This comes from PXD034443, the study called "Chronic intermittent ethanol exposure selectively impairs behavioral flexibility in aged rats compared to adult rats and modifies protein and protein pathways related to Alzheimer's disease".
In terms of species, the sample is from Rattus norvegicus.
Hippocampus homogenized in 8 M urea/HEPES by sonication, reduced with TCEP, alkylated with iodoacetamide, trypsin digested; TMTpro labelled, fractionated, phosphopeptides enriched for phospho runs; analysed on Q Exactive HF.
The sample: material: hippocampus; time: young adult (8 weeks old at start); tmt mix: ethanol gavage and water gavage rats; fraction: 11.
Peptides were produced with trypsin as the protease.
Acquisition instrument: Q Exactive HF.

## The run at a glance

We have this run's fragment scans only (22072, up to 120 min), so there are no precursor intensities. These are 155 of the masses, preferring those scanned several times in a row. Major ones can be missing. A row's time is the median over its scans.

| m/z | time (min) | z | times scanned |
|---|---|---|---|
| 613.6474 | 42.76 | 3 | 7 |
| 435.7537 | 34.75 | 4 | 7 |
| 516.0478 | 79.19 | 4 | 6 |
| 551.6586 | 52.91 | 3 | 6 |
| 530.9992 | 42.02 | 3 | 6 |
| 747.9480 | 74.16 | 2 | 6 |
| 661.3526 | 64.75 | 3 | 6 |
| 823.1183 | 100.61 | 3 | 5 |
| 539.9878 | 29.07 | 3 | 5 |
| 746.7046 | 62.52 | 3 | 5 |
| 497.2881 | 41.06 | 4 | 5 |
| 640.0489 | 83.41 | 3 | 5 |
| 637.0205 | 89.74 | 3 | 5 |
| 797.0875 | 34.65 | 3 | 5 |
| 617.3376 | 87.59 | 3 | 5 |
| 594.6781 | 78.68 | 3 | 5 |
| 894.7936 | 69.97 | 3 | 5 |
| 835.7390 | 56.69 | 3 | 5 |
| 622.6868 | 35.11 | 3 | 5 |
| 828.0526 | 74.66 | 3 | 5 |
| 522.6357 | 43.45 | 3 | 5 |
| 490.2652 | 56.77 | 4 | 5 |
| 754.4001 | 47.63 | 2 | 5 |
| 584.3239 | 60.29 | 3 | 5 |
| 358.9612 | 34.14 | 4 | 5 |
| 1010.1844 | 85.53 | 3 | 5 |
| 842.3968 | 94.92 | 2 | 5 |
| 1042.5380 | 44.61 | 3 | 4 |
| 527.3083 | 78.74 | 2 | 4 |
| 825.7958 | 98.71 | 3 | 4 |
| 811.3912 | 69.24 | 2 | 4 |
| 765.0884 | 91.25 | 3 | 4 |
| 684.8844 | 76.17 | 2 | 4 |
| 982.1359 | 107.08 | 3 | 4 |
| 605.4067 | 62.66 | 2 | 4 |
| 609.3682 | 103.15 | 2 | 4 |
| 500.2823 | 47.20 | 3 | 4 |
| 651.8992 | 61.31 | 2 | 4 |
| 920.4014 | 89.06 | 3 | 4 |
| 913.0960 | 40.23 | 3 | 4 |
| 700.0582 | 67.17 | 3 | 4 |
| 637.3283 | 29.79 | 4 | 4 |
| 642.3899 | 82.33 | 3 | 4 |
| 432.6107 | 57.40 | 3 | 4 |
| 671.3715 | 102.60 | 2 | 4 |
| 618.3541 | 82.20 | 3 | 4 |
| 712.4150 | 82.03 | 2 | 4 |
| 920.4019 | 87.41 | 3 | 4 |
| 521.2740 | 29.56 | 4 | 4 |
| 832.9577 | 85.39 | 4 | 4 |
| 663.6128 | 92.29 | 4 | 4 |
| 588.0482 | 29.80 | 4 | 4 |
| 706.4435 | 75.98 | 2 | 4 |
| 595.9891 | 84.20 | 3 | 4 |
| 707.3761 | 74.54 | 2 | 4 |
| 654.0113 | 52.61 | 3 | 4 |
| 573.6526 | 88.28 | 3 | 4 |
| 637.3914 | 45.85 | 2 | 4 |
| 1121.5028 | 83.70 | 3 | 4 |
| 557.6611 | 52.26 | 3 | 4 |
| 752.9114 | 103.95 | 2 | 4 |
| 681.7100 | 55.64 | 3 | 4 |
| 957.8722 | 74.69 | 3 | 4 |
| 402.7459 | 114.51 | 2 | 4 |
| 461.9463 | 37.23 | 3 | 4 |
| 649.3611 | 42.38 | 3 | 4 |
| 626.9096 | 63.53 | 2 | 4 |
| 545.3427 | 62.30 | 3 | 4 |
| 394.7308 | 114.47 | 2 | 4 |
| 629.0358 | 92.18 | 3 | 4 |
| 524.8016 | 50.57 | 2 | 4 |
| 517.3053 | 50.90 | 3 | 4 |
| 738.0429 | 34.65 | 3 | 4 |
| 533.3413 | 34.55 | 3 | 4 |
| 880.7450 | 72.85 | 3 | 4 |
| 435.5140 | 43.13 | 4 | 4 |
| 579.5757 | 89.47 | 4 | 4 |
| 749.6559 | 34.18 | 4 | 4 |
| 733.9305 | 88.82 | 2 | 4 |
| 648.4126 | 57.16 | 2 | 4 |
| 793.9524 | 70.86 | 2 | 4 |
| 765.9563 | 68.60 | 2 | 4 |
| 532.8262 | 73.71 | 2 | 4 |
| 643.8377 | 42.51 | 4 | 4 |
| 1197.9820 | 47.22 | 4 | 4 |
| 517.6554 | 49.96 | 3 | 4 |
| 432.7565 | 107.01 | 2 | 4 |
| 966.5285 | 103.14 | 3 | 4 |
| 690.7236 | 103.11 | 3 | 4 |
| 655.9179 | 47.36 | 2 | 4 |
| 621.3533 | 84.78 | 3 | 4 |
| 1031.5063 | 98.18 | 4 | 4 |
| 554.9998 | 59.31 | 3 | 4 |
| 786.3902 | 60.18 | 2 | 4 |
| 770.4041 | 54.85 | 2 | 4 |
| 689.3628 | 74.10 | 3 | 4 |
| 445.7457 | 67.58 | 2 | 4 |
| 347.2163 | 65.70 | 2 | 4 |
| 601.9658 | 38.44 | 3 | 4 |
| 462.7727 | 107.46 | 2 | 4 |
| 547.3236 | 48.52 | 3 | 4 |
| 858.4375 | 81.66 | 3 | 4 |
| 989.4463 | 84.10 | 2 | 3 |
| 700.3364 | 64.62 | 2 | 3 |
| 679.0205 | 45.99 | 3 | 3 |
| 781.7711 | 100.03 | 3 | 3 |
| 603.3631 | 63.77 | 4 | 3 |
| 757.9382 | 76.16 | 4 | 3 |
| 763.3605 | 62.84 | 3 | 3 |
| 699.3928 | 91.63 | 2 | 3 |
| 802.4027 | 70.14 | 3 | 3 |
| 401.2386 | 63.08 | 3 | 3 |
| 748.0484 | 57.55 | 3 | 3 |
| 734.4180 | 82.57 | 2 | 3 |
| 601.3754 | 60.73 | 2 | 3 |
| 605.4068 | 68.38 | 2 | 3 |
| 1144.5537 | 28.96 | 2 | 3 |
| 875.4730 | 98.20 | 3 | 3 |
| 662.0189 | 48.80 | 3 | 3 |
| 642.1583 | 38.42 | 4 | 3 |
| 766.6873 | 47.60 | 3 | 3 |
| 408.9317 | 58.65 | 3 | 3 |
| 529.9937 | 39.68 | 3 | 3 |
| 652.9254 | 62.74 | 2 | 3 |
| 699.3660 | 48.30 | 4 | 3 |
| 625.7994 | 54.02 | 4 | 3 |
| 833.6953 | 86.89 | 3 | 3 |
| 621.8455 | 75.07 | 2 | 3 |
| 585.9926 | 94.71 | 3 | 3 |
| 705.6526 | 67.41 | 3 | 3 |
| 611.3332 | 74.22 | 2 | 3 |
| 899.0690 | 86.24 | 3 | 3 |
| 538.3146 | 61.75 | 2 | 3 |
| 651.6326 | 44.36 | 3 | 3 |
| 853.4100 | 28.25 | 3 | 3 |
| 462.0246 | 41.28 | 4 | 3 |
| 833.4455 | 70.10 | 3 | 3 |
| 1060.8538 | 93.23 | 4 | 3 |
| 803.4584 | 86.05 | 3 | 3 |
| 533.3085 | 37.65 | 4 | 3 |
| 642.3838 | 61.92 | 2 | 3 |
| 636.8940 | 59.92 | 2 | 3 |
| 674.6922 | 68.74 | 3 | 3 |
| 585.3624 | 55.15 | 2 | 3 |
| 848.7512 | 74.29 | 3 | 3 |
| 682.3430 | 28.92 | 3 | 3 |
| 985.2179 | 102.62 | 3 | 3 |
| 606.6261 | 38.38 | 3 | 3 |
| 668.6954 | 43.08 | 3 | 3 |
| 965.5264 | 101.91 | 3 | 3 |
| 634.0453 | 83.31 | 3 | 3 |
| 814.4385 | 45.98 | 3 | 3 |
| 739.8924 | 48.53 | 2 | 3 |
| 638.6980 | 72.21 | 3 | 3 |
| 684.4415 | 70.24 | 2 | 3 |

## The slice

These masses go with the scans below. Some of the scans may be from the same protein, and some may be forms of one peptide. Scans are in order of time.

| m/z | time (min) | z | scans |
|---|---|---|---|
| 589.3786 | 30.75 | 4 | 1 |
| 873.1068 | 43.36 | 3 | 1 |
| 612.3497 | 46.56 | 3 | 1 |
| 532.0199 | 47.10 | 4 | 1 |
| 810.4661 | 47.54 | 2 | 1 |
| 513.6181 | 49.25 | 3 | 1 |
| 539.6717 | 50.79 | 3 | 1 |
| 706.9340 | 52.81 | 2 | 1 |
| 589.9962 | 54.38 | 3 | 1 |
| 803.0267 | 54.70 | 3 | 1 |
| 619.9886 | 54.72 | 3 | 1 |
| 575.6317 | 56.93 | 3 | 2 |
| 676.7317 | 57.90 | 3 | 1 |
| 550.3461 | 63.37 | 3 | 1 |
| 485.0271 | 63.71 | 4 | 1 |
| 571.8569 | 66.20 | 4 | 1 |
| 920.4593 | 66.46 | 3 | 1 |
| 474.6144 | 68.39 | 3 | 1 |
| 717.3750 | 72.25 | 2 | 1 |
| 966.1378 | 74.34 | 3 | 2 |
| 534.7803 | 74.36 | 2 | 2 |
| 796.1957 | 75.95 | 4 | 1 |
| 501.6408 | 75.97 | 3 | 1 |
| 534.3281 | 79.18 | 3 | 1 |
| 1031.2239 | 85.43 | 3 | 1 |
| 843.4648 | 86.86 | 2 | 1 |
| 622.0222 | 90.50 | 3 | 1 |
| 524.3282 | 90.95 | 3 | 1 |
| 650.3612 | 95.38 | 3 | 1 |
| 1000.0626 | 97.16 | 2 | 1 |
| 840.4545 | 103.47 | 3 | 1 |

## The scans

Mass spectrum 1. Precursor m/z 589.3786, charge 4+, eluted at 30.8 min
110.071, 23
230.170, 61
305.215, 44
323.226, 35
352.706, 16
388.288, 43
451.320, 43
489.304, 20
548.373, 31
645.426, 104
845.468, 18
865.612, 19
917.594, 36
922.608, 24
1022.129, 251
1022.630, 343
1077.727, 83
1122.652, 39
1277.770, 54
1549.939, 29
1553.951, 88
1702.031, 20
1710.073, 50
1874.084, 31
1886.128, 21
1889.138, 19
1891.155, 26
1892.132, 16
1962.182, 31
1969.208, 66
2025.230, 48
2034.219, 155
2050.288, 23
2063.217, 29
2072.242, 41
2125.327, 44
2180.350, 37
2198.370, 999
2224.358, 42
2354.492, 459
First choice: (tmtpro)-KK(tmtpro)GPEEK(tmtpro)PPK(tmtpro)
P(correct): 0.60
Competing matches: K(tmtpro)K(tmtpro)GPEEK(tmtpro)PPK(tmtpro) [0.30]
The fragments leave the site open.
Protein: PC4 and SFRS1-interacting protein (Psip1, Q812D1)
Fragment ions (top candidate): 305.22 [whole tag] | 451.32 [y1] | 548.37 [y2] | 645.43 [y3] | 865.61 [b2] | 1077.73 [y4] | 1277.77 [b6] | 1710.07 [b7] | 2354.49 [p]

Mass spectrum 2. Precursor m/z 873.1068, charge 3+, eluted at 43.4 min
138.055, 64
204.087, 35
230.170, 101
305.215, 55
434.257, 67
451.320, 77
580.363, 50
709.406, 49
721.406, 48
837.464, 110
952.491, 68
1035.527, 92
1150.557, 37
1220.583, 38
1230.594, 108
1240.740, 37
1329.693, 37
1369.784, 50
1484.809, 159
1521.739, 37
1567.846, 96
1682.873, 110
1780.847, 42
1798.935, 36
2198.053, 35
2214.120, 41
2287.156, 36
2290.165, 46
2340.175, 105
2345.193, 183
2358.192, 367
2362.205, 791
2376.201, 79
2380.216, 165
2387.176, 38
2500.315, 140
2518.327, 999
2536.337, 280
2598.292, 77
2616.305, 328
First choice: (tmtpro)-ETSVSK(tmtpro)EDT(ph)DQEEK(tmtpro)
P(correct): 0.99
Protein: PC4 and SFRS1-interacting protein (Psip1, Q812D1)
Fragment ions: 305.22 [whole tag] | 434.26 [b1] | 451.32 [y1] | 580.36 [y2] | 709.41 [y3] | 721.41 [b4] | 837.46 [y4] | 952.49 [y5] | 1035.53 [y6-98] | 1150.56 [y7-98] | 1240.74 [b6] | 1369.78 [b7] | 1484.81 [b8] | 1567.85 [b9-98] | 1682.87 [b10-98] | 1780.85 [b10] | 1798.94 [y10-98]

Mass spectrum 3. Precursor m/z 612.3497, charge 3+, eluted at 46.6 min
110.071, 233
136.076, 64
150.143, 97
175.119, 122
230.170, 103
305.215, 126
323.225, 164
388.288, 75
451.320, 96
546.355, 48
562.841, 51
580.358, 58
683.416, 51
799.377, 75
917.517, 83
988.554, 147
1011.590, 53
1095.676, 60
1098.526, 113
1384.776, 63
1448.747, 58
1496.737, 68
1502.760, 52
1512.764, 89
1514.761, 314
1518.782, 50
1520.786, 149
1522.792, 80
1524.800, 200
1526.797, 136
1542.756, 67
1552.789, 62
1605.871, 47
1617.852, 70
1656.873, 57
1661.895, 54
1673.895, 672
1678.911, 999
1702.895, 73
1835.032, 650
First choice: (tmtpro)-K(tmtpro)GLEC(cam)STLYR
P(correct): 0.90
Protein: Phosphatidylinositol 3-kinase regulatory subunit alpha (Pik3r1, Q63787)
Fragment ions: 136.08 [Y immonium] | 175.12 [y1] | 305.22 [whole tag] | 799.38 [y6] | 1098.53 [y9] | 1384.78 [b7] | 1835.03 [p]

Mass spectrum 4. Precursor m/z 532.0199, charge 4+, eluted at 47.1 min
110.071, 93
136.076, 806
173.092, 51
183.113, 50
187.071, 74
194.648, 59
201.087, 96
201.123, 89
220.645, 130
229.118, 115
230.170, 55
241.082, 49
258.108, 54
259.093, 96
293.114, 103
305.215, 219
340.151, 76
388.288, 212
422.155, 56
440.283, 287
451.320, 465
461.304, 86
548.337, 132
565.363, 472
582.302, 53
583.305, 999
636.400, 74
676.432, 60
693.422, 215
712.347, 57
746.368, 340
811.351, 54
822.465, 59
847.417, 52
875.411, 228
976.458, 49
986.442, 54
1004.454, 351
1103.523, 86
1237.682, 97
First choice: (tmtpro)-YDYEEVEAEGANK(tmtpro)
P(correct): 0.99
Protein: Phosphoglucomutase-1 (Pgm1, P38652)
Fragment ions: 136.08 [Y immonium] | 173.09 [internal EA-28] | 187.07 [internal EG] | 201.09 [internal EA] | 201.12 [internal EV-28] | 229.12 [internal EV] | 241.08 [internal EE-18] | 258.11 [internal AEG] | 259.09 [internal EE] | 293.11 [internal YE] | 305.22 [whole tag] | 422.16 [internal YEE] | 440.28 [a1] | 451.32 [y1] | 548.34 [y2-17] | 565.36 [y2] | 583.31 [b2] | 636.40 [y3] | 693.42 [y4] | 746.37 [b3] | 822.47 [y5] | 847.42 [a4] | 875.41 [b4] | 976.46 [a5] | 986.44 [b5-18] | 1004.45 [b5] | 1103.52 [b6]

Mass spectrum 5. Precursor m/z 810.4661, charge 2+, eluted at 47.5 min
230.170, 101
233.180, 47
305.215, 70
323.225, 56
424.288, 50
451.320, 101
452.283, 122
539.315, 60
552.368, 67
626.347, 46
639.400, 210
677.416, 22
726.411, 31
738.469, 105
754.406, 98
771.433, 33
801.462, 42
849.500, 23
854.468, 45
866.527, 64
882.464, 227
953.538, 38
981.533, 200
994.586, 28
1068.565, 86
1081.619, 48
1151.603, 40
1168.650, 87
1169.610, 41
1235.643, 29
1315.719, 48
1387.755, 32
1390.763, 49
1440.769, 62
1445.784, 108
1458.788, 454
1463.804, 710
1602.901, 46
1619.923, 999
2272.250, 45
First choice: (tmtpro)-FSSQQVSTK(tmtpro)
P(correct): 0.99
Protein: PC4 and SFRS1-interacting protein (Psip1, Q812D1)
Fragment ions: 305.22 [whole tag] | 424.29 [a1] | 451.32 [y1] | 452.28 [b1] | 539.32 [b2] | 552.37 [y2] | 626.35 [b3] | 639.40 [y3] | 726.41 [a4] | 738.47 [y4] | 754.41 [b4] | 801.46 [p-18^2] | 849.50 [y5-17] | 854.47 [a5] | 866.53 [y5] | 882.46 [b5] | 953.54 [a6] | 981.53 [b6] | 994.59 [y6] | 1068.57 [b7] | 1081.62 [y7] | 1151.60 [b8-18] | 1168.65 [y8] | 1169.61 [b8] | 1619.92 [p]

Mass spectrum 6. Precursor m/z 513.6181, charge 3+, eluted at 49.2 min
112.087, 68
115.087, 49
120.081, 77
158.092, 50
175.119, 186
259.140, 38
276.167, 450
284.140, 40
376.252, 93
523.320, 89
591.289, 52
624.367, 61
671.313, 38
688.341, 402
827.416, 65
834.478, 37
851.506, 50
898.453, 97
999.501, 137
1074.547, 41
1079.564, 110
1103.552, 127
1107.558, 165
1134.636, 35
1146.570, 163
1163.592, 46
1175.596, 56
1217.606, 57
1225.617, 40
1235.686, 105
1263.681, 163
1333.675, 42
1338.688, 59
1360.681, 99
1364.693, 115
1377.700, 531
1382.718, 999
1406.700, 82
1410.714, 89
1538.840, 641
First choice: (tmtpro)-AFTARPWETR
P(correct): 0.99
Protein: NADH-ubiquinone oxidoreductase 75 kDa subunit, mitochondrial (Ndufs1, Q66HF1)
Fragment ions: 112.09 [R-17 immonium] | 120.08 [F immonium] | 158.09 [y1-17] | 175.12 [y1] | 259.14 [y2-17] | 276.17 [y2] | 376.25 [b1] | 523.32 [b2] | 591.29 [y4] | 624.37 [b3] | 671.31 [y5-17] | 688.34 [y5] | 827.42 [y6-17] | 834.48 [b5-17] | 851.51 [b5] | 898.45 [y7-17] | 999.50 [y8-17] | 1134.64 [b7] | 1146.57 [y9-17] | 1163.59 [y9] | 1235.69 [a8] | 1263.68 [b8] | 1538.84 [p]

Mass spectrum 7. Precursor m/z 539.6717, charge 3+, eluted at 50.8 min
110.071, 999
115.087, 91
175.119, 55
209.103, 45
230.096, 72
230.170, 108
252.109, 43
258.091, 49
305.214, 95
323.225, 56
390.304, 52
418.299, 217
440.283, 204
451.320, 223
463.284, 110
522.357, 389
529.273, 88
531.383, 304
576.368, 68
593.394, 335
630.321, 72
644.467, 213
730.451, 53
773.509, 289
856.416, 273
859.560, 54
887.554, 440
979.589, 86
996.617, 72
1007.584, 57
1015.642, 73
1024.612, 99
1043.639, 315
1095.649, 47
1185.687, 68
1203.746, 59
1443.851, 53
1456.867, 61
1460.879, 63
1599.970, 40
First choice: (tmtpro)-LILENHAAK(tmtpro)
P(correct): 0.99
Protein: Pleckstrin homology and RhoGEF domain containing G1 (Plekhg1, A0ABK0LJM1)
Fragment ions: 110.07 [H immonium] | 209.10 [internal HA] | 252.11 [internal NH] | 305.21 [whole tag] | 390.30 [a1] | 418.30 [b1] | 451.32 [y1] | 522.36 [y2] | 531.38 [b2] | 576.37 [y3-17] | 593.39 [y3] | 644.47 [b3] | 730.45 [y4] | 773.51 [b4] | 859.56 [a5] | 887.55 [b5] | 996.62 [a6] | 1007.58 [b6-17] | 1024.61 [b6] | 1095.65 [b7]

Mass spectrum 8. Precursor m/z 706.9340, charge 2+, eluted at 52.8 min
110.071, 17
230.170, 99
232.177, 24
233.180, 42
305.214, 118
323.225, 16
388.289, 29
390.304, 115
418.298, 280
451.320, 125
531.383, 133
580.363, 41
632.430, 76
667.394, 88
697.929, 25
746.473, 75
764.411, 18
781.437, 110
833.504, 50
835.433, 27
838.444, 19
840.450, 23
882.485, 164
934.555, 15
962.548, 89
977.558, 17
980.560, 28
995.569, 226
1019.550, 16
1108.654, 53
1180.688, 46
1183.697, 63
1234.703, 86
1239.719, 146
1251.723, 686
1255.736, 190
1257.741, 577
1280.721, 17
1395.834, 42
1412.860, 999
First choice: (tmtpro)-ILTNSEK(tmtpro)
P(correct): 0.99
Protein: NADH-ubiquinone oxidoreductase 75 kDa subunit, mitochondrial (Ndufs1, Q66HF1)
Fragment ions: 305.21 [whole tag] | 390.30 [a1] | 418.30 [b1] | 451.32 [y1] | 531.38 [b2] | 580.36 [y2] | 632.43 [b3] | 667.39 [y3] | 697.93 [p-18^2] | 746.47 [b4] | 764.41 [y4-17] | 781.44 [y4] | 833.50 [b5] | 882.49 [y5] | 934.56 [a6] | 962.55 [b6] | 977.56 [y6-18] | 995.57 [y6] | 1412.86 [p]

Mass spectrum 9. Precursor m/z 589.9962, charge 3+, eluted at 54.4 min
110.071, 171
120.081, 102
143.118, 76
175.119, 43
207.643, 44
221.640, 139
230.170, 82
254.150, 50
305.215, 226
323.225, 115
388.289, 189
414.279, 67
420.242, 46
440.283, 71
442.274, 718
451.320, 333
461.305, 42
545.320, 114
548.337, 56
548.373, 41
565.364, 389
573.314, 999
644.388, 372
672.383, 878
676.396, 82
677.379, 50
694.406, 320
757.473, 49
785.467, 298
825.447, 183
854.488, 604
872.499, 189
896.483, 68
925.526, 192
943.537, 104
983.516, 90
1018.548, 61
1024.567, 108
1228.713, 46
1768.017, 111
First choice: (tmtpro)-HMVLSAMENK(tmtpro)
P(correct): 0.99
Protein: N-terminal amino-acid N(alpha)-acetyltransferase NatA (Naa10, D3ZUQ2)
Fragment ions: 110.07 [H immonium] | 221.64 [b1^2] | 305.22 [whole tag] | 414.28 [a1] | 442.27 [b1] | 451.32 [y1] | 545.32 [a2] | 548.34 [y2-17] | 565.36 [y2] | 573.31 [b2] | 644.39 [a3] | 672.38 [b3] | 676.40 [y3-18] | 677.38 [y3-17] | 694.41 [y3] | 757.47 [a4] | 785.47 [b4] | 825.45 [y4] | 854.49 [b5-18] | 872.50 [b5] | 896.48 [y5] | 925.53 [b6-18] | 943.54 [b6] | 983.52 [y6]

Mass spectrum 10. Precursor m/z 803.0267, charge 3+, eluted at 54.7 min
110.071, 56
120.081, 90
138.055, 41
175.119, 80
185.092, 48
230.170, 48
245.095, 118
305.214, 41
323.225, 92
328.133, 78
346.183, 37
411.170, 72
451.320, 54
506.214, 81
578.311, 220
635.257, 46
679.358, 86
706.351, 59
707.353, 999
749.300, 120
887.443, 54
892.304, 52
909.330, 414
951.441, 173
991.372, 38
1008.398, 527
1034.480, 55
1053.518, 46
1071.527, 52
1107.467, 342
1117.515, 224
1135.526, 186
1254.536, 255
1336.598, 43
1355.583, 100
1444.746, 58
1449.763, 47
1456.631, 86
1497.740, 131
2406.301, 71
First choice: (tmtpro)-SADEPM(ox)TTFVVC(cam)NEC(cam)GNR
P(correct): 0.99
Protein: Transcription elongation factor A protein 1 (Tcea1, Q4KLL0)
Fragment ions: 120.08 [F immonium] | 175.12 [y1] | 245.10 [y4-17^2] | 305.21 [whole tag] | 346.18 [y3] | 506.21 [y4] | 578.31 [b3] | 635.26 [y5] | 679.36 [a4] | 707.35 [b4] | 749.30 [y6] | 887.44 [b6-64] | 892.30 [y7-17] | 909.33 [y7] | 951.44 [b6] | 991.37 [y8-17] | 1008.40 [y8] | 1034.48 [b7-18] | 1107.47 [y9] | 1135.53 [b8-18] | 1254.54 [y10] | 1355.58 [y11] | 1456.63 [y12]

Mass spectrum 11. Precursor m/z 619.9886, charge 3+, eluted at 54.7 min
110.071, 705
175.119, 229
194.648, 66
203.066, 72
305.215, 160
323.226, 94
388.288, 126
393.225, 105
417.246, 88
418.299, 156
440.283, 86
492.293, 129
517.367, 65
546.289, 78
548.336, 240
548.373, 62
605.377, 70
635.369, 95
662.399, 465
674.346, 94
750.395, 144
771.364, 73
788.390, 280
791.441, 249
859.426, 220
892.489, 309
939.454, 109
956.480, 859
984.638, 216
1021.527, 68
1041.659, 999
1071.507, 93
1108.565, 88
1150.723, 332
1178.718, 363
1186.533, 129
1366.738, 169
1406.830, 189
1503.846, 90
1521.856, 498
First choice: DK(tmtpro)SDSETEGLVFAR
P(correct): 0.99
Protein: Isoform L of Band 4.1-like protein 1 (Epb41l1, Q9WTP0-2) (or a close relative)
Fragment ions: 175.12 [y1] | 305.22 [whole tag] | 393.23 [y3] | 492.29 [y4] | 548.34 [b2] | 605.38 [y5] | 635.37 [b3] | 662.40 [y6] | 750.40 [b4] | 791.44 [y7] | 892.49 [y8] | 1021.53 [y9] | 1108.57 [y10]

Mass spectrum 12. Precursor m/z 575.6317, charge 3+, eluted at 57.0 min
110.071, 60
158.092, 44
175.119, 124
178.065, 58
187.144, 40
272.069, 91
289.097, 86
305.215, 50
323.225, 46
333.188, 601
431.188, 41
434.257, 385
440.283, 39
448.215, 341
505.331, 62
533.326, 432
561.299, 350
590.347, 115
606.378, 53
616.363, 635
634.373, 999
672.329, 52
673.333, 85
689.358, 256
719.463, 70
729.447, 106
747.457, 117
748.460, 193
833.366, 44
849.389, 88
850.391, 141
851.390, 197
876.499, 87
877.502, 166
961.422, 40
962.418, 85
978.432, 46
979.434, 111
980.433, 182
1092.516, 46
First choice: (tmtpro)-EVTIEC(cam)QIDGTR
P(correct): 0.99
Protein: Sodium/potassium-transporting ATPase subunit beta-3 (Atp1b3, Q63377)
Fragment ions: 158.09 [y1-17] | 175.12 [y1] | 289.10 [internal C(cam)Q] | 305.22 [whole tag] | 333.19 [y3] | 431.19 [y4-17] | 434.26 [b1] | 448.22 [y4] | 505.33 [a2] | 533.33 [b2] | 561.30 [y5] | 606.38 [a3] | 616.36 [b3-18] | 634.37 [b3] | 672.33 [y6-17] | 689.36 [y6] | 719.46 [a4] | 729.45 [b4-18] | 747.46 [b4] | 849.39 [y7] | 876.50 [b5] | 978.43 [y8]

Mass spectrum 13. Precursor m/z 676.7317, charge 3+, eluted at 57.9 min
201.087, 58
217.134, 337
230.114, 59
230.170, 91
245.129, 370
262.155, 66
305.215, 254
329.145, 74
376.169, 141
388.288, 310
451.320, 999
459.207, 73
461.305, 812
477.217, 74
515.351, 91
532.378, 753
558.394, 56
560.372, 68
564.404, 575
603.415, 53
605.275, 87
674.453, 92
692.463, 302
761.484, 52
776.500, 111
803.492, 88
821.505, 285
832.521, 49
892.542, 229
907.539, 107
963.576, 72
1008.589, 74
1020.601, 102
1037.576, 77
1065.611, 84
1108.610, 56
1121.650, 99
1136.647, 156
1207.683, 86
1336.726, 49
First choice: VK(tmtpro)PFMTGAAEQIK(tmtpro)
P(correct): 0.99
Protein: Translationally-controlled tumor protein (Tpt1, P63029)
Fragment ions: 201.09 [internal AE] | 217.13 [internal PF-28] | 230.11 [internal TGA] | 245.13 [internal PF] | 305.22 [whole tag] | 329.15 [internal AEQ] | 376.17 [internal PFM] | 451.32 [y1] | 477.22 [internal PFMT] | 515.35 [b2-17] | 532.38 [b2] | 564.40 [y2] | 605.28 [internal PFMTGA] | 674.45 [y3-18] | 692.46 [y3] | 776.50 [b4] | 803.49 [y4-18] | 821.51 [y4] | 892.54 [y5] | 907.54 [b5] | 963.58 [y6] | 1008.59 [b6] | 1020.60 [y7] | 1065.61 [b7] | 1121.65 [y8] | 1136.65 [b8] | 1207.68 [b9] | 1336.73 [b10]

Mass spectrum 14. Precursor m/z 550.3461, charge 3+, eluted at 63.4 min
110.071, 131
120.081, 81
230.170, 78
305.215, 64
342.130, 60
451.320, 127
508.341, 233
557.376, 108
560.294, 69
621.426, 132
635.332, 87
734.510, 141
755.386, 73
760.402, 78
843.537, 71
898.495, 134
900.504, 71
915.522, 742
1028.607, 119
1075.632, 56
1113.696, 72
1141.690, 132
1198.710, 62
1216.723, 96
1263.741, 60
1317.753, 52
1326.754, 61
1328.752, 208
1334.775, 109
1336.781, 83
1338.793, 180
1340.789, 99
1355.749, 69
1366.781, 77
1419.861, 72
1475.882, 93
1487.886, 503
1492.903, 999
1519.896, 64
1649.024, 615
First choice: (tmtpro)-RIPEDILGK(tmtpro)
P(correct): 0.99
Protein: Dual specificity mitogen-activated protein kinase kinase 2 (Map2k2, P36506)
Fragment ions: 305.22 [whole tag] | 342.13 [internal PED] | 451.32 [y1] | 508.34 [y2] | 557.38 [b2-17] | 621.43 [y3] | 734.51 [y4] | 898.50 [b5-17] | 915.52 [b5] | 1028.61 [b6] | 1075.63 [y7] | 1113.70 [a7] | 1141.69 [b7] | 1198.71 [b8] | 1649.02 [p]

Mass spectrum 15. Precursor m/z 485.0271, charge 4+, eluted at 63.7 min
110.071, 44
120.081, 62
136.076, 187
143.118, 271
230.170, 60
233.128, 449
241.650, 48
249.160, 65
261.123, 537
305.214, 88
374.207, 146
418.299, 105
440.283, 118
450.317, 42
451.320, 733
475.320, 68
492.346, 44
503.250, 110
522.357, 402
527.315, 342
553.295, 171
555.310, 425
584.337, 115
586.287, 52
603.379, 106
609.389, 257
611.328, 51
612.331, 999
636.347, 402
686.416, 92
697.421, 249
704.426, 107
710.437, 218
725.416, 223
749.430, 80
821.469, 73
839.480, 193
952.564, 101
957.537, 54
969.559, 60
First choice: (tmtpro)-SYGIPYIETSAK(tmtpro)
P(correct): 0.99
Protein: GTPase HRas (Hras, P20171)
Fragment ions: 136.08 [Y immonium] | 233.13 [internal PY-28] | 261.12 [internal PY] | 305.21 [whole tag] | 374.21 [internal IPY] | 451.32 [y1] | 503.25 [internal PYIE] | 522.36 [y2] | 527.32 [a2] | 555.31 [b2] | 584.34 [a3] | 609.39 [y3] | 612.33 [b3] | 697.42 [a4] | 710.44 [y4] | 725.42 [b4] | 821.47 [y5-18] | 839.48 [y5] | 952.56 [y6]

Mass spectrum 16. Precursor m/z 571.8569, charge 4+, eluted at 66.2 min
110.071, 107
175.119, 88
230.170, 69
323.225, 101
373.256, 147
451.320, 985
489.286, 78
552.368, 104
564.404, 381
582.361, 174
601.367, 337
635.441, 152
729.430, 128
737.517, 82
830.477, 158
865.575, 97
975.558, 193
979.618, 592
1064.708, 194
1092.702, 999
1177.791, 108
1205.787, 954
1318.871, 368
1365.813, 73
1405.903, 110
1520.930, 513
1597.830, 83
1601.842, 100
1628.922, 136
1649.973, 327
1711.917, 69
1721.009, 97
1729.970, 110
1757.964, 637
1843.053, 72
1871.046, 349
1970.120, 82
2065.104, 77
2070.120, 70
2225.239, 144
First choice: (tmtpro)-K(tmtpro)QNLILSDEAIK(tmtpro)
P(correct): 0.99
Protein: MIA SH3 domain ER export factor 3 (Mia3, A0ABK0LMS4)
Fragment ions: 451.32 [y1] | 564.40 [y2] | 635.44 [y3] | 737.52 [b1] | 865.58 [b2] | 979.62 [b3] | 1064.71 [a4] | 1092.70 [b4] | 1177.79 [a5] | 1205.79 [b5] | 1318.87 [b6] | 1405.90 [b7] | 1520.93 [b8] | 1649.97 [b9] | 1721.01 [b10]

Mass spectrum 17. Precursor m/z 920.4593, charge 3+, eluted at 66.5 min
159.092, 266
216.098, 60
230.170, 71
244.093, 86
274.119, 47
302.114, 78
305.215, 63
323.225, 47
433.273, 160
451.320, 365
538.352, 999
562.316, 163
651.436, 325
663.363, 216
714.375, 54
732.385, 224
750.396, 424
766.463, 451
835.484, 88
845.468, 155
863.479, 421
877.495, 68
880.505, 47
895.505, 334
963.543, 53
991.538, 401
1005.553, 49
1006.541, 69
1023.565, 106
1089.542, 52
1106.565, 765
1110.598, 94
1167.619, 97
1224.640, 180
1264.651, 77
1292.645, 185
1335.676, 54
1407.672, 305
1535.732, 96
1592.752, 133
First choice: (tmtpro)-QETSLQDWDQGGSQEDISK(tmtpro)
P(correct): 0.99
Protein: Isoform L of Band 4.1-like protein 1 (Epb41l1, Q9WTP0-2)
Fragment ions: 159.09 [W immonium] | 216.10 [internal SQ] | 244.09 [internal QD] | 274.12 [internal DW-28] | 302.11 [internal DW] | 305.22 [whole tag] | 433.27 [b1] | 451.32 [y1] | 538.35 [y2] | 562.32 [b2] | 651.44 [y3] | 663.36 [b3] | 732.39 [b4-18] | 750.40 [b4] | 766.46 [y4] | 835.48 [a5] | 845.47 [b5-18] | 863.48 [b5] | 877.50 [y5-18] | 895.51 [y5] | 963.54 [a6] | 991.54 [b6] | 1005.55 [y6-18] | 1006.54 [y6-17] | 1023.57 [y6] | 1089.54 [b7-17] | 1106.57 [b7] | 1110.60 [y7] | 1167.62 [y8] | 1224.64 [y9] | 1264.65 [a8] | 1292.65 [b8] | 1335.68 [y10-17] | 1407.67 [b9] | 1535.73 [b10] | 1592.75 [b11]

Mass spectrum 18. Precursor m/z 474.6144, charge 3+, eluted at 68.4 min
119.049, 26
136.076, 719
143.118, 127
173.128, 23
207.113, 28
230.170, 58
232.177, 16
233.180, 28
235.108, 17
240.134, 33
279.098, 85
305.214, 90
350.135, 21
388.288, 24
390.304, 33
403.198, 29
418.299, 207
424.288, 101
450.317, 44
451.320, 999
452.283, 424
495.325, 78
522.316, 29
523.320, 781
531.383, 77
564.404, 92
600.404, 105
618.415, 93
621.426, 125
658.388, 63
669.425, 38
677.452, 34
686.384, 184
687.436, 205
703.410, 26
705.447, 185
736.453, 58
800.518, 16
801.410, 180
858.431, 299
First choice: (tmtpro)-FAYDGLK(tmtpro)
P(correct): 0.99
Protein: NADH-ubiquinone oxidoreductase 75 kDa subunit, mitochondrial (Ndufs1, Q66HF1)
Fragment ions: 136.08 [Y immonium] | 207.11 [internal AY-28] | 235.11 [internal AY] | 279.10 [internal YD] | 305.21 [whole tag] | 350.14 [internal AYD] | 424.29 [a1] | 451.32 [y1] | 452.28 [b1] | 495.33 [a2] | 523.32 [b2] | 564.40 [y2] | 621.43 [y3] | 658.39 [a3] | 686.38 [b3] | 736.45 [y4] | 801.41 [b4] | 858.43 [b5]

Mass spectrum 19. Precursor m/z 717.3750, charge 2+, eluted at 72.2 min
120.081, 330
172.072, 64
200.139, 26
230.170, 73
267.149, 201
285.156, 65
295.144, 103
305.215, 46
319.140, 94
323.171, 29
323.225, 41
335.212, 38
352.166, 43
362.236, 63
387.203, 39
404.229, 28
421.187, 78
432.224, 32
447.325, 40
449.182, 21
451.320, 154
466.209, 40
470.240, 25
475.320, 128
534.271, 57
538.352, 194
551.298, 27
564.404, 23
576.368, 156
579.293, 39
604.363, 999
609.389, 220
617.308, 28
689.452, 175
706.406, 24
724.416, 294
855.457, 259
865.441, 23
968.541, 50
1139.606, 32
First choice: FFGNLMDASK(tmtpro)
P(correct): 0.99
Protein: Phosphoglucomutase-1 (Pgm1, P38652)
Fragment ions: 120.08 [F immonium] | 172.07 [internal GN] | 267.15 [a2] | 285.16 [internal GNL] | 295.14 [b2] | 305.22 [whole tag] | 319.14 [internal FGN] | 352.17 [b3] | 432.22 [internal FGNL] | 449.18 [b4-17] | 451.32 [y1] | 466.21 [b4] | 538.35 [y2] | 551.30 [a5] | 579.29 [b5] | 609.39 [y3] | 706.41 [y4-18] | 724.42 [y4] | 855.46 [y5] | 968.54 [y6] | 1139.61 [y8]

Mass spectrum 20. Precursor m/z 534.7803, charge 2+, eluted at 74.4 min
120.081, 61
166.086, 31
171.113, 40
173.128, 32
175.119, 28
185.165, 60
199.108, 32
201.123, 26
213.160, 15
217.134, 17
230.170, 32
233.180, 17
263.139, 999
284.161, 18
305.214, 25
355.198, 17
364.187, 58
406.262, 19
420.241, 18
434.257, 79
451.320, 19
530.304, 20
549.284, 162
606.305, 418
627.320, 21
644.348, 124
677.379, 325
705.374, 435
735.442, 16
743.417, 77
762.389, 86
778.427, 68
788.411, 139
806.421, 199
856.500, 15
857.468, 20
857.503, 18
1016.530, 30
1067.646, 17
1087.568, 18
First choice: (tmtpro)-EDGVTPF
P(correct): 0.99
Protein: Translationally-controlled tumor protein (Tpt1, P63029)
Fragment ions: 120.08 [F immonium] | 166.09 [y1] | 171.11 [internal TP-28] | 173.13 [internal VT-28] | 199.11 [internal TP] | 201.12 [internal VT] | 263.14 [y2] | 305.21 [whole tag] | 355.20 [internal GVTP] | 364.19 [y3] | 406.26 [a1] | 434.26 [b1] | 549.28 [b2] | 606.31 [b3] | 677.38 [a4] | 705.37 [b4] | 778.43 [a5] | 788.41 [b5-18] | 806.42 [b5]

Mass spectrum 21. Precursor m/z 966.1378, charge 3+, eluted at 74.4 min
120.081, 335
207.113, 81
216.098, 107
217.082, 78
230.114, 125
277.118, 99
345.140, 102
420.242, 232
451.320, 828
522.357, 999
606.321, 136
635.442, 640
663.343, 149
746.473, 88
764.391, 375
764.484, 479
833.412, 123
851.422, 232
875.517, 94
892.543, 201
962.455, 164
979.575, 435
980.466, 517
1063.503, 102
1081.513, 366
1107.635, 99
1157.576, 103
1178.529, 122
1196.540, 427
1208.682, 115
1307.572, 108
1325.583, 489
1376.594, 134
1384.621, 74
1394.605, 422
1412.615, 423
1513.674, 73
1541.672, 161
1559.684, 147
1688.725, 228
First choice: (tmtpro)-DWGTSETDESFETQSQELAK(tmtpro)
P(correct): 0.99
Protein: Rab11 family-interacting protein 5 (Rab11fip5, A0A0G2K1W1)
Fragment ions: 120.08 [F immonium] | 216.10 [internal QS] | 217.08 [internal SE] | 230.11 [internal TQ] | 277.12 [internal FE] | 345.14 [internal SQE] | 420.24 [b1] | 451.32 [y1] | 522.36 [y2] | 606.32 [b2] | 635.44 [y3] | 663.34 [b3] | 746.47 [y4-18] | 764.39 [b4] | 764.48 [y4] | 833.41 [b5-18] | 851.42 [b5] | 875.52 [y5-17] | 892.54 [y5] | 962.46 [b6-18] | 979.58 [y6] | 980.47 [b6] | 1063.50 [b7-18] | 1081.51 [b7] | 1107.64 [y7] | 1178.53 [b8-18] | 1196.54 [b8] | 1208.68 [y8] | 1307.57 [b9-18] | 1325.58 [b9] | 1384.62 [a10] | 1394.61 [b10-18] | 1412.62 [b10] | 1541.67 [b11-18] | 1559.68 [b11] | 1688.73 [b12]

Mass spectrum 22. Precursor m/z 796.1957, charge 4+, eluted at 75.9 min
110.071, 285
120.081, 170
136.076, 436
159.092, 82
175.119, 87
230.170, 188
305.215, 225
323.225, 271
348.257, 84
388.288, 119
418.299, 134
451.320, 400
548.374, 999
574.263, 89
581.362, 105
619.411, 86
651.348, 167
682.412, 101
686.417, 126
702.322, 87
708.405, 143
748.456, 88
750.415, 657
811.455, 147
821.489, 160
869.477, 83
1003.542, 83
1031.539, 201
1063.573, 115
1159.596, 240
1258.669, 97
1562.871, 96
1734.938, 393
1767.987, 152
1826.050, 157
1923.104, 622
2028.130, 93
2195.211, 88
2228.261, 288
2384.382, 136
First choice: not identified

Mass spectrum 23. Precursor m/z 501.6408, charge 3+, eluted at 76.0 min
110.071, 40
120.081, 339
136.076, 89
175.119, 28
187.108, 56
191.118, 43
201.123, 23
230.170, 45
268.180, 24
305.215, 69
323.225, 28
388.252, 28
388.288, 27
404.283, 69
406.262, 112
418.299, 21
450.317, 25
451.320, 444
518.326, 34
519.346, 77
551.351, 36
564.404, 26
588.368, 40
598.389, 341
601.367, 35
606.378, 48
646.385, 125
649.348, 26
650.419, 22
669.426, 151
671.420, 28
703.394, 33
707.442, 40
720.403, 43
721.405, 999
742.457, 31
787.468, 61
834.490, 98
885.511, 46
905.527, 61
First choice: (tmtpro)-TLSDIAFK(tmtpro)
P(correct): 0.99
Protein: Guanine nucleotide exchange factor DBS (Mcf2l, Q63406)
Fragment ions: 120.08 [F immonium] | 201.12 [internal LS] | 305.22 [whole tag] | 406.26 [b1] | 451.32 [y1] | 519.35 [b2] | 588.37 [b3-18] | 598.39 [y2] | 606.38 [b3] | 669.43 [y3] | 703.39 [b4-18] | 721.41 [b4] | 834.49 [b5] | 905.53 [b6]

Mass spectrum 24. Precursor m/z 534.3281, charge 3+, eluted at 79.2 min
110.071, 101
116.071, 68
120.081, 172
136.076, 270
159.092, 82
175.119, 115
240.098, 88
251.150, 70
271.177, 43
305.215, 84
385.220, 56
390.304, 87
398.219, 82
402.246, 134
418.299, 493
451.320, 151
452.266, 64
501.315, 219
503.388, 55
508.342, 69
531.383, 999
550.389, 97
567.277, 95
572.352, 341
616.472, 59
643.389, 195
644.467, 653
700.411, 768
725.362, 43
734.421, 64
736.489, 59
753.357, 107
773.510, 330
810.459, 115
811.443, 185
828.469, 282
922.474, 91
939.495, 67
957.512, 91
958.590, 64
First choice: (tmtpro)-LLLEQGAAVNLR
P(correct): 0.99
Protein: Ankyrin repeat domain 63 (Ankrd63, A0A8I6AAG2)
Fragment ions: 175.12 [y1] | 271.18 [y2-17] | 305.22 [whole tag] | 385.22 [y3-17] | 390.30 [a1] | 402.25 [y3] | 418.30 [b1] | 501.32 [y4] | 503.39 [a2] | 531.38 [b2] | 572.35 [y5] | 616.47 [a3] | 643.39 [y6] | 644.47 [b3] | 700.41 [y7] | 773.51 [b4] | 811.44 [y8-17] | 828.47 [y8] | 939.50 [y9-18] | 957.51 [y9] | 958.59 [b6]

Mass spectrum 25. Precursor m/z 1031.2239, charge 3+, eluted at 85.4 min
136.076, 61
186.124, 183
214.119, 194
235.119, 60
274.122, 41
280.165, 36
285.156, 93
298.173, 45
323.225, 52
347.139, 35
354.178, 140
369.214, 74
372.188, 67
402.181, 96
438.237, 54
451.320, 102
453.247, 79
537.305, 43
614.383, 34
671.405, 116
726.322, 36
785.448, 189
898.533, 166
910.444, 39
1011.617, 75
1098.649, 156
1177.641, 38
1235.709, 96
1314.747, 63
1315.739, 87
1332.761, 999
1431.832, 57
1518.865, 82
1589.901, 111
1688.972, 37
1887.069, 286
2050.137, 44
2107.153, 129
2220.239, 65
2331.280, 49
First choice: NVASVC(cam)LQIGYPTVASVPHSIINGYK(tmtpro)
P(correct): 0.99
Protein: Large ribosomal subunit protein uL10 (Rplp0, P19945)
Fragment ions: 136.08 [Y immonium] | 186.12 [a2] | 214.12 [b2] | 235.12 [internal PH] | 274.12 [internal C(cam)L] | 285.16 [b3] | 347.14 [internal SVC(cam)] | 354.18 [b4-18] | 369.21 [internal PTVA] | 372.19 [b4] | 402.18 [internal C(cam)LQ] | 451.32 [y1] | 453.25 [b5-18] | 614.38 [y2] | 671.41 [y3] | 785.45 [y4] | 898.53 [y5] | 1011.62 [y6] | 1098.65 [y7] | 1235.71 [y8] | 1314.75 [y9-18] | 1315.74 [y9-17] | 1332.76 [y9] | 1431.83 [y10] | 1518.87 [y11] | 1589.90 [y12] | 1688.97 [y13] | 1887.07 [y15] | 2050.14 [y16] | 2107.15 [y17] | 2220.24 [y18] | 2331.28 [y19-17]

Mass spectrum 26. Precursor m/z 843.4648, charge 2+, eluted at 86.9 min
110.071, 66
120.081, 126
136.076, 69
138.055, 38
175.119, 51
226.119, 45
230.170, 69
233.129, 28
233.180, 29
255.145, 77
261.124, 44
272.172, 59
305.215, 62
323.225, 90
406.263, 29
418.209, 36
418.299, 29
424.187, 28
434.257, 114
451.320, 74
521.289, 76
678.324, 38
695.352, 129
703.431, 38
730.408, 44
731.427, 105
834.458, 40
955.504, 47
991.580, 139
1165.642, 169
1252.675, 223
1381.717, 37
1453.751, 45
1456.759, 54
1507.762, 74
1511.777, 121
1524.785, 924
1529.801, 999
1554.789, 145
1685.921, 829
First choice: (tmtpro)-ESPLLFPYYPR
P(correct): 0.99
Protein: Anaphase-promoting complex subunit 4 (Anapc4, A0ABK0LM14)
Fragment ions: 120.08 [F immonium] | 136.08 [Y immonium] | 175.12 [y1] | 255.15 [y2-17] | 272.17 [y2] | 305.22 [whole tag] | 406.26 [a1] | 418.21 [y3-17] | 424.19 [internal PYY] | 434.26 [b1] | 521.29 [b2] | 678.32 [y5-17] | 695.35 [y5] | 703.43 [a4] | 731.43 [b4] | 834.46 [p-18^2] | 955.50 [y7] | 991.58 [b6] | 1165.64 [y9] | 1252.68 [y10] | 1685.92 [p]

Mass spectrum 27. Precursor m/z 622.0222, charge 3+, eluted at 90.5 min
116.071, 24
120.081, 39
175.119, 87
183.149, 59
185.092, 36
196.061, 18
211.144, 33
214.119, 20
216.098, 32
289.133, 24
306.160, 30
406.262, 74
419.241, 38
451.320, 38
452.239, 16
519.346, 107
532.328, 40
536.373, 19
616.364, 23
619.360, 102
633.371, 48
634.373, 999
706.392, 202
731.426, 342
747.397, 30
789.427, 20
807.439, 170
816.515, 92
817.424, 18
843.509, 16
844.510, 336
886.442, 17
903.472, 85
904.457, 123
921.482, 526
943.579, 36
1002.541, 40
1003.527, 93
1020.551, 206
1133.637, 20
First choice: (tmtpro)-TLDPLVNTSSLIMR
P(correct): 0.99
Protein: Cytosolic carboxypeptidase 1 (Agtpbp1, A6KAI4)
Fragment ions: 175.12 [y1] | 183.15 [internal PL-28] | 211.14 [internal PL] | 214.12 [internal VN] | 216.10 [internal NT] | 289.13 [y2-17] | 306.16 [y2] | 406.26 [b1] | 419.24 [y3] | 452.24 [y8-18^2] | 519.35 [b2] | 532.33 [y4] | 616.36 [b3-18] | 619.36 [y5] | 634.37 [b3] | 706.39 [y6] | 731.43 [b4] | 789.43 [y7-18] | 807.44 [y7] | 816.52 [a5] | 844.51 [b5] | 903.47 [y8-18] | 904.46 [y8-17] | 921.48 [y8] | 943.58 [b6] | 1002.54 [y9-18] | 1003.53 [y9-17] | 1020.55 [y9] | 1133.64 [y10]

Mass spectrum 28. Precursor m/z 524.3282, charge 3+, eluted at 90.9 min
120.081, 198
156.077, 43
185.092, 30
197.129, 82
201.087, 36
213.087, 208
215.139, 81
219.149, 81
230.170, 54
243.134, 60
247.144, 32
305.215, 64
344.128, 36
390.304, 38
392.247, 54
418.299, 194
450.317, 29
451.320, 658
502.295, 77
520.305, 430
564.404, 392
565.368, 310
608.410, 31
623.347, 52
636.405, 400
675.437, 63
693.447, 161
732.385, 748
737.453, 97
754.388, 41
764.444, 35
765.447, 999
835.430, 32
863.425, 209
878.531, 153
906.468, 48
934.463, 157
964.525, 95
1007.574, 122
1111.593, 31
First choice: (tmtpro)-LFAELEIK(tmtpro)
P(correct): 0.99
Protein: DnaJ homolog subfamily C member 8 (Dnajc8, Q642C0)
Fragment ions: 120.08 [F immonium] | 201.09 [internal AE] | 215.14 [internal EL-28] | 243.13 [internal EL] | 305.22 [whole tag] | 390.30 [a1] | 418.30 [b1] | 451.32 [y1] | 564.40 [y2] | 565.37 [b2] | 608.41 [a3] | 636.41 [b3] | 675.44 [y3-18] | 693.45 [y3] | 737.45 [a4] | 765.45 [b4] | 878.53 [b5] | 1007.57 [b6]

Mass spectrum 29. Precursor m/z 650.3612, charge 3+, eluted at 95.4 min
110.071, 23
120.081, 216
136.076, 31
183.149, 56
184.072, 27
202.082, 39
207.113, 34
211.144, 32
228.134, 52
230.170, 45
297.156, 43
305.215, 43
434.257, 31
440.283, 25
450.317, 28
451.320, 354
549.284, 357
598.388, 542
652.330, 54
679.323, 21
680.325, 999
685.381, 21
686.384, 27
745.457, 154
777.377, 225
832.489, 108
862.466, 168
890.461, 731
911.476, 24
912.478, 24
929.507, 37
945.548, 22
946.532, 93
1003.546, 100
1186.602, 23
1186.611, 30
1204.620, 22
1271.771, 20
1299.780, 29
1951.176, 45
First choice: (tmtpro)-EDMPIINSFFK(tmtpro)
P(correct): 0.99
Protein: MIA SH3 domain ER export factor 3 (Mia3, A0ABK0LMS4)
Fragment ions: 120.08 [F immonium] | 183.15 [internal PI-28] | 184.07 [internal NS-18] | 202.08 [internal NS] | 211.14 [internal PI] | 228.13 [internal IN] | 305.22 [whole tag] | 434.26 [b1] | 451.32 [y1] | 549.28 [b2] | 598.39 [y2] | 652.33 [a3] | 680.33 [b3] | 745.46 [y3] | 777.38 [b4] | 832.49 [y4] | 862.47 [a5] | 890.46 [b5] | 929.51 [y5-17] | 946.53 [y5] | 1003.55 [b6] | 1186.61 [b8-18] | 1204.62 [b8]

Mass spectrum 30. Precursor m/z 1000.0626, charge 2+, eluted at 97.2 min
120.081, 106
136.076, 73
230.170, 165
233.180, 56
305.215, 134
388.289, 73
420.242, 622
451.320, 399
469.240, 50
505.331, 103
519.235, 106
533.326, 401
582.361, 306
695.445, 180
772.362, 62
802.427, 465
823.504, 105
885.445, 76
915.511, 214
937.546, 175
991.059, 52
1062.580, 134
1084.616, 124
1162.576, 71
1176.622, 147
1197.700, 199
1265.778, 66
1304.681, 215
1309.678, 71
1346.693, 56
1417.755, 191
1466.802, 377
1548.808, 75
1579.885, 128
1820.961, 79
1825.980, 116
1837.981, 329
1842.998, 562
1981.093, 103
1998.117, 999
First choice: (tmtpro)-DLPGDLFNQLMK(tmtpro)
P(correct): 0.99
Protein: Trafficking protein particle complex subunit 13 (Trappc13, Q5M887)
Fragment ions: 120.08 [F immonium] | 305.22 [whole tag] | 420.24 [b1] | 451.32 [y1] | 505.33 [a2] | 533.33 [b2] | 582.36 [y2] | 695.45 [y3] | 802.43 [b5] | 823.50 [y4] | 915.51 [b6] | 937.55 [y5] | 991.06 [p-18^2] | 1062.58 [b7] | 1084.62 [y6] | 1176.62 [b8] | 1197.70 [y7] | 1304.68 [b9] | 1417.76 [b10] | 1466.80 [y10] | 1548.81 [b11] | 1579.89 [y11]

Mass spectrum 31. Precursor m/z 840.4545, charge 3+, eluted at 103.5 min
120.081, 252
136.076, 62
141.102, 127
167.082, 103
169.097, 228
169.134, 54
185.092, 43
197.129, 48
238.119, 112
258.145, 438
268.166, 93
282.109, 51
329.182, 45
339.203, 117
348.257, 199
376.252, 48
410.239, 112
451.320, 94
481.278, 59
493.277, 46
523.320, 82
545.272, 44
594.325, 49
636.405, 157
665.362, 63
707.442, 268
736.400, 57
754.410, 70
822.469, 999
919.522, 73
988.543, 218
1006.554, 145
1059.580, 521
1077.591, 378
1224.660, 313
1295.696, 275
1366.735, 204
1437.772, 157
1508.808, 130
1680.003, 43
First choice: (tmtpro)-AFLADPSAFAAAAPVAAATTAAPAA
P(correct): 0.99
Protein: Large ribosomal subunit protein uL10 (Rplp0, P19945)
Fragment ions: 120.08 [F immonium] | 141.10 [internal AP-28] | 167.08 [internal PS-18] | 169.10 [internal AP] | 169.13 [internal PV-28] | 185.09 [internal PS] | 197.13 [internal PV] | 258.15 [y3] | 268.17 [internal APV] | 329.18 [y4] | 339.20 [internal AAPV] | 348.26 [a1] | 376.25 [b1] | 410.24 [internal PVAAA] | 523.32 [b2] | 545.27 [internal PSAFAA] | 636.41 [b3] | 707.44 [b4] | 822.47 [b5] | 919.52 [b6] | 988.54 [b7-18] | 1006.55 [b7] | 1059.58 [b8-18] | 1077.59 [b8] | 1224.66 [b9] | 1295.70 [b10] | 1366.74 [b11] | 1437.77 [b12] | 1508.81 [b13]

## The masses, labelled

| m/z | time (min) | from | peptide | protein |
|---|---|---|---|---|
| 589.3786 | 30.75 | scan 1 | (tmtpro)-KK(tmtpro)GPEEK(tmtpro)PPK(tmtpro) (site uncertain) | Psip1 |
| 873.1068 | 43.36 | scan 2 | (tmtpro)-ETSVSK(tmtpro)EDT(ph)DQEEK(tmtpro) | Psip1 |
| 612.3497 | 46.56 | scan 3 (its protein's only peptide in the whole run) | (tmtpro)-K(tmtpro)GLEC(cam)STLYR | Pik3r1 (rests on one peptide) |
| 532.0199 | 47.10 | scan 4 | (tmtpro)-YDYEEVEAEGANK(tmtpro) | Pgm1 |
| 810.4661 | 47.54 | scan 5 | (tmtpro)-FSSQQVSTK(tmtpro) | Psip1 |
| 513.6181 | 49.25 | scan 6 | (tmtpro)-AFTARPWETR | Ndufs1 |
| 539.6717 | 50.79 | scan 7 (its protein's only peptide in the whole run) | (tmtpro)-LILENHAAK(tmtpro) | Plekhg1 (rests on one peptide) |
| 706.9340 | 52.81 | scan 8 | (tmtpro)-ILTNSEK(tmtpro) | Ndufs1 |
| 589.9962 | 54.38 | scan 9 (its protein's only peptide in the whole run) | (tmtpro)-HMVLSAMENK(tmtpro) | Naa10 (rests on one peptide) |
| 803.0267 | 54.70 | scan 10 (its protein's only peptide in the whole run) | (tmtpro)-SADEPM(ox)TTFVVC(cam)NEC(cam)GNR | Tcea1 (rests on one peptide) |
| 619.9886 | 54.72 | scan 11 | DK(tmtpro)SDSETEGLVFAR | Epb41l1 (or a close relative) |
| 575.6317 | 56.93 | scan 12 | (tmtpro)-EVTIEC(cam)QIDGTR | Atp1b3 |
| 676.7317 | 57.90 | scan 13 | VK(tmtpro)PFMTGAAEQIK(tmtpro) | Tpt1 |
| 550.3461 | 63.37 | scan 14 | (tmtpro)-RIPEDILGK(tmtpro) | Map2k2 |
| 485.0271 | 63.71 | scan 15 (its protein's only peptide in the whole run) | (tmtpro)-SYGIPYIETSAK(tmtpro) | Hras (rests on one peptide) |
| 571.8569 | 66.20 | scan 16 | (tmtpro)-K(tmtpro)QNLILSDEAIK(tmtpro) | Mia3 |
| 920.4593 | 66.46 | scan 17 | (tmtpro)-QETSLQDWDQGGSQEDISK(tmtpro) | Epb41l1 |
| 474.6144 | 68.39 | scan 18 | (tmtpro)-FAYDGLK(tmtpro) | Ndufs1 |
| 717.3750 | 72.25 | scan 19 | FFGNLMDASK(tmtpro) | Pgm1 |
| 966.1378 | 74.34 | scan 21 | (tmtpro)-DWGTSETDESFETQSQELAK(tmtpro) | Rab11fip5 |
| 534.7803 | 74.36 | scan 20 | (tmtpro)-EDGVTPF | Tpt1 |
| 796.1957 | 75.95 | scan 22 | no label | - |
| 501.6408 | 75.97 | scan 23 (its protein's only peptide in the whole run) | (tmtpro)-TLSDIAFK(tmtpro) | Mcf2l (rests on one peptide) |
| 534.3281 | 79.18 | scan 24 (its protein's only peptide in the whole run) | (tmtpro)-LLLEQGAAVNLR | Ankrd63 (rests on one peptide) |
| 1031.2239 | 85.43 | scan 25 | NVASVC(cam)LQIGYPTVASVPHSIINGYK(tmtpro) | Rplp0 |
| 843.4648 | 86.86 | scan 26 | (tmtpro)-ESPLLFPYYPR | Anapc4 |
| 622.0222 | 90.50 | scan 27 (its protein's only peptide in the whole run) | (tmtpro)-TLDPLVNTSSLIMR | Agtpbp1 (rests on one peptide) |
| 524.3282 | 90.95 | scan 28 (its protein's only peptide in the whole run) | (tmtpro)-LFAELEIK(tmtpro) | Dnajc8 (rests on one peptide) |
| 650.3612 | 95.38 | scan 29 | (tmtpro)-EDMPIINSFFK(tmtpro) | Mia3 |
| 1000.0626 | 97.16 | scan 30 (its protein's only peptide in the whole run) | (tmtpro)-DLPGDLFNQLMK(tmtpro) | Trappc13 (rests on one peptide) |
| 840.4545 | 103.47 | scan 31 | (tmtpro)-AFLADPSAFAAAAPVAAATTAAPAA | Rplp0 |

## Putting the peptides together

- Scans 1, 2 and 5: 3 peptides of PC4 and SFRS1-interacting protein (Psip1, Q812D1). These scans cover residues 92-100, 114-127 and 218-227 of its 528 residues.
- Scans 4 and 19: 2 peptides of Phosphoglucomutase-1 (Pgm1, P38652). These scans cover residues 361-370 and 428-440 of its 562 residues.
- Scans 6, 8 and 18: 3 peptides of NADH-ubiquinone oxidoreductase 75 kDa subunit, mitochondrial (Ndufs1, Q66HF1). These scans cover residues 102-108, 237-246 and 292-298 of its 727 residues.
- Scans 11 and 17: 2 peptides of Isoform L of Band 4.1-like protein 1 (Epb41l1, Q9WTP0-2). These scans cover residues 1080-1098 and 1318-1331 of its 1551 residues. 1 of the peptides could also come from a close relative.
- Scans 13 and 20: 2 peptides of Translationally-controlled tumor protein (Tpt1, P63029). These scans cover residues 111-123 and 153-159 of its 172 residues.
- Scans 16 and 29: 2 peptides of MIA SH3 domain ER export factor 3 (Mia3, A0ABK0LMS4). These scans cover residues 908-918 and 1319-1330 of its 1968 residues.
- Scans 25 and 31: 2 peptides of Large ribosomal subunit protein uL10 (Rplp0, P19945). These scans cover residues 221-246 and 267-291 of its 317 residues.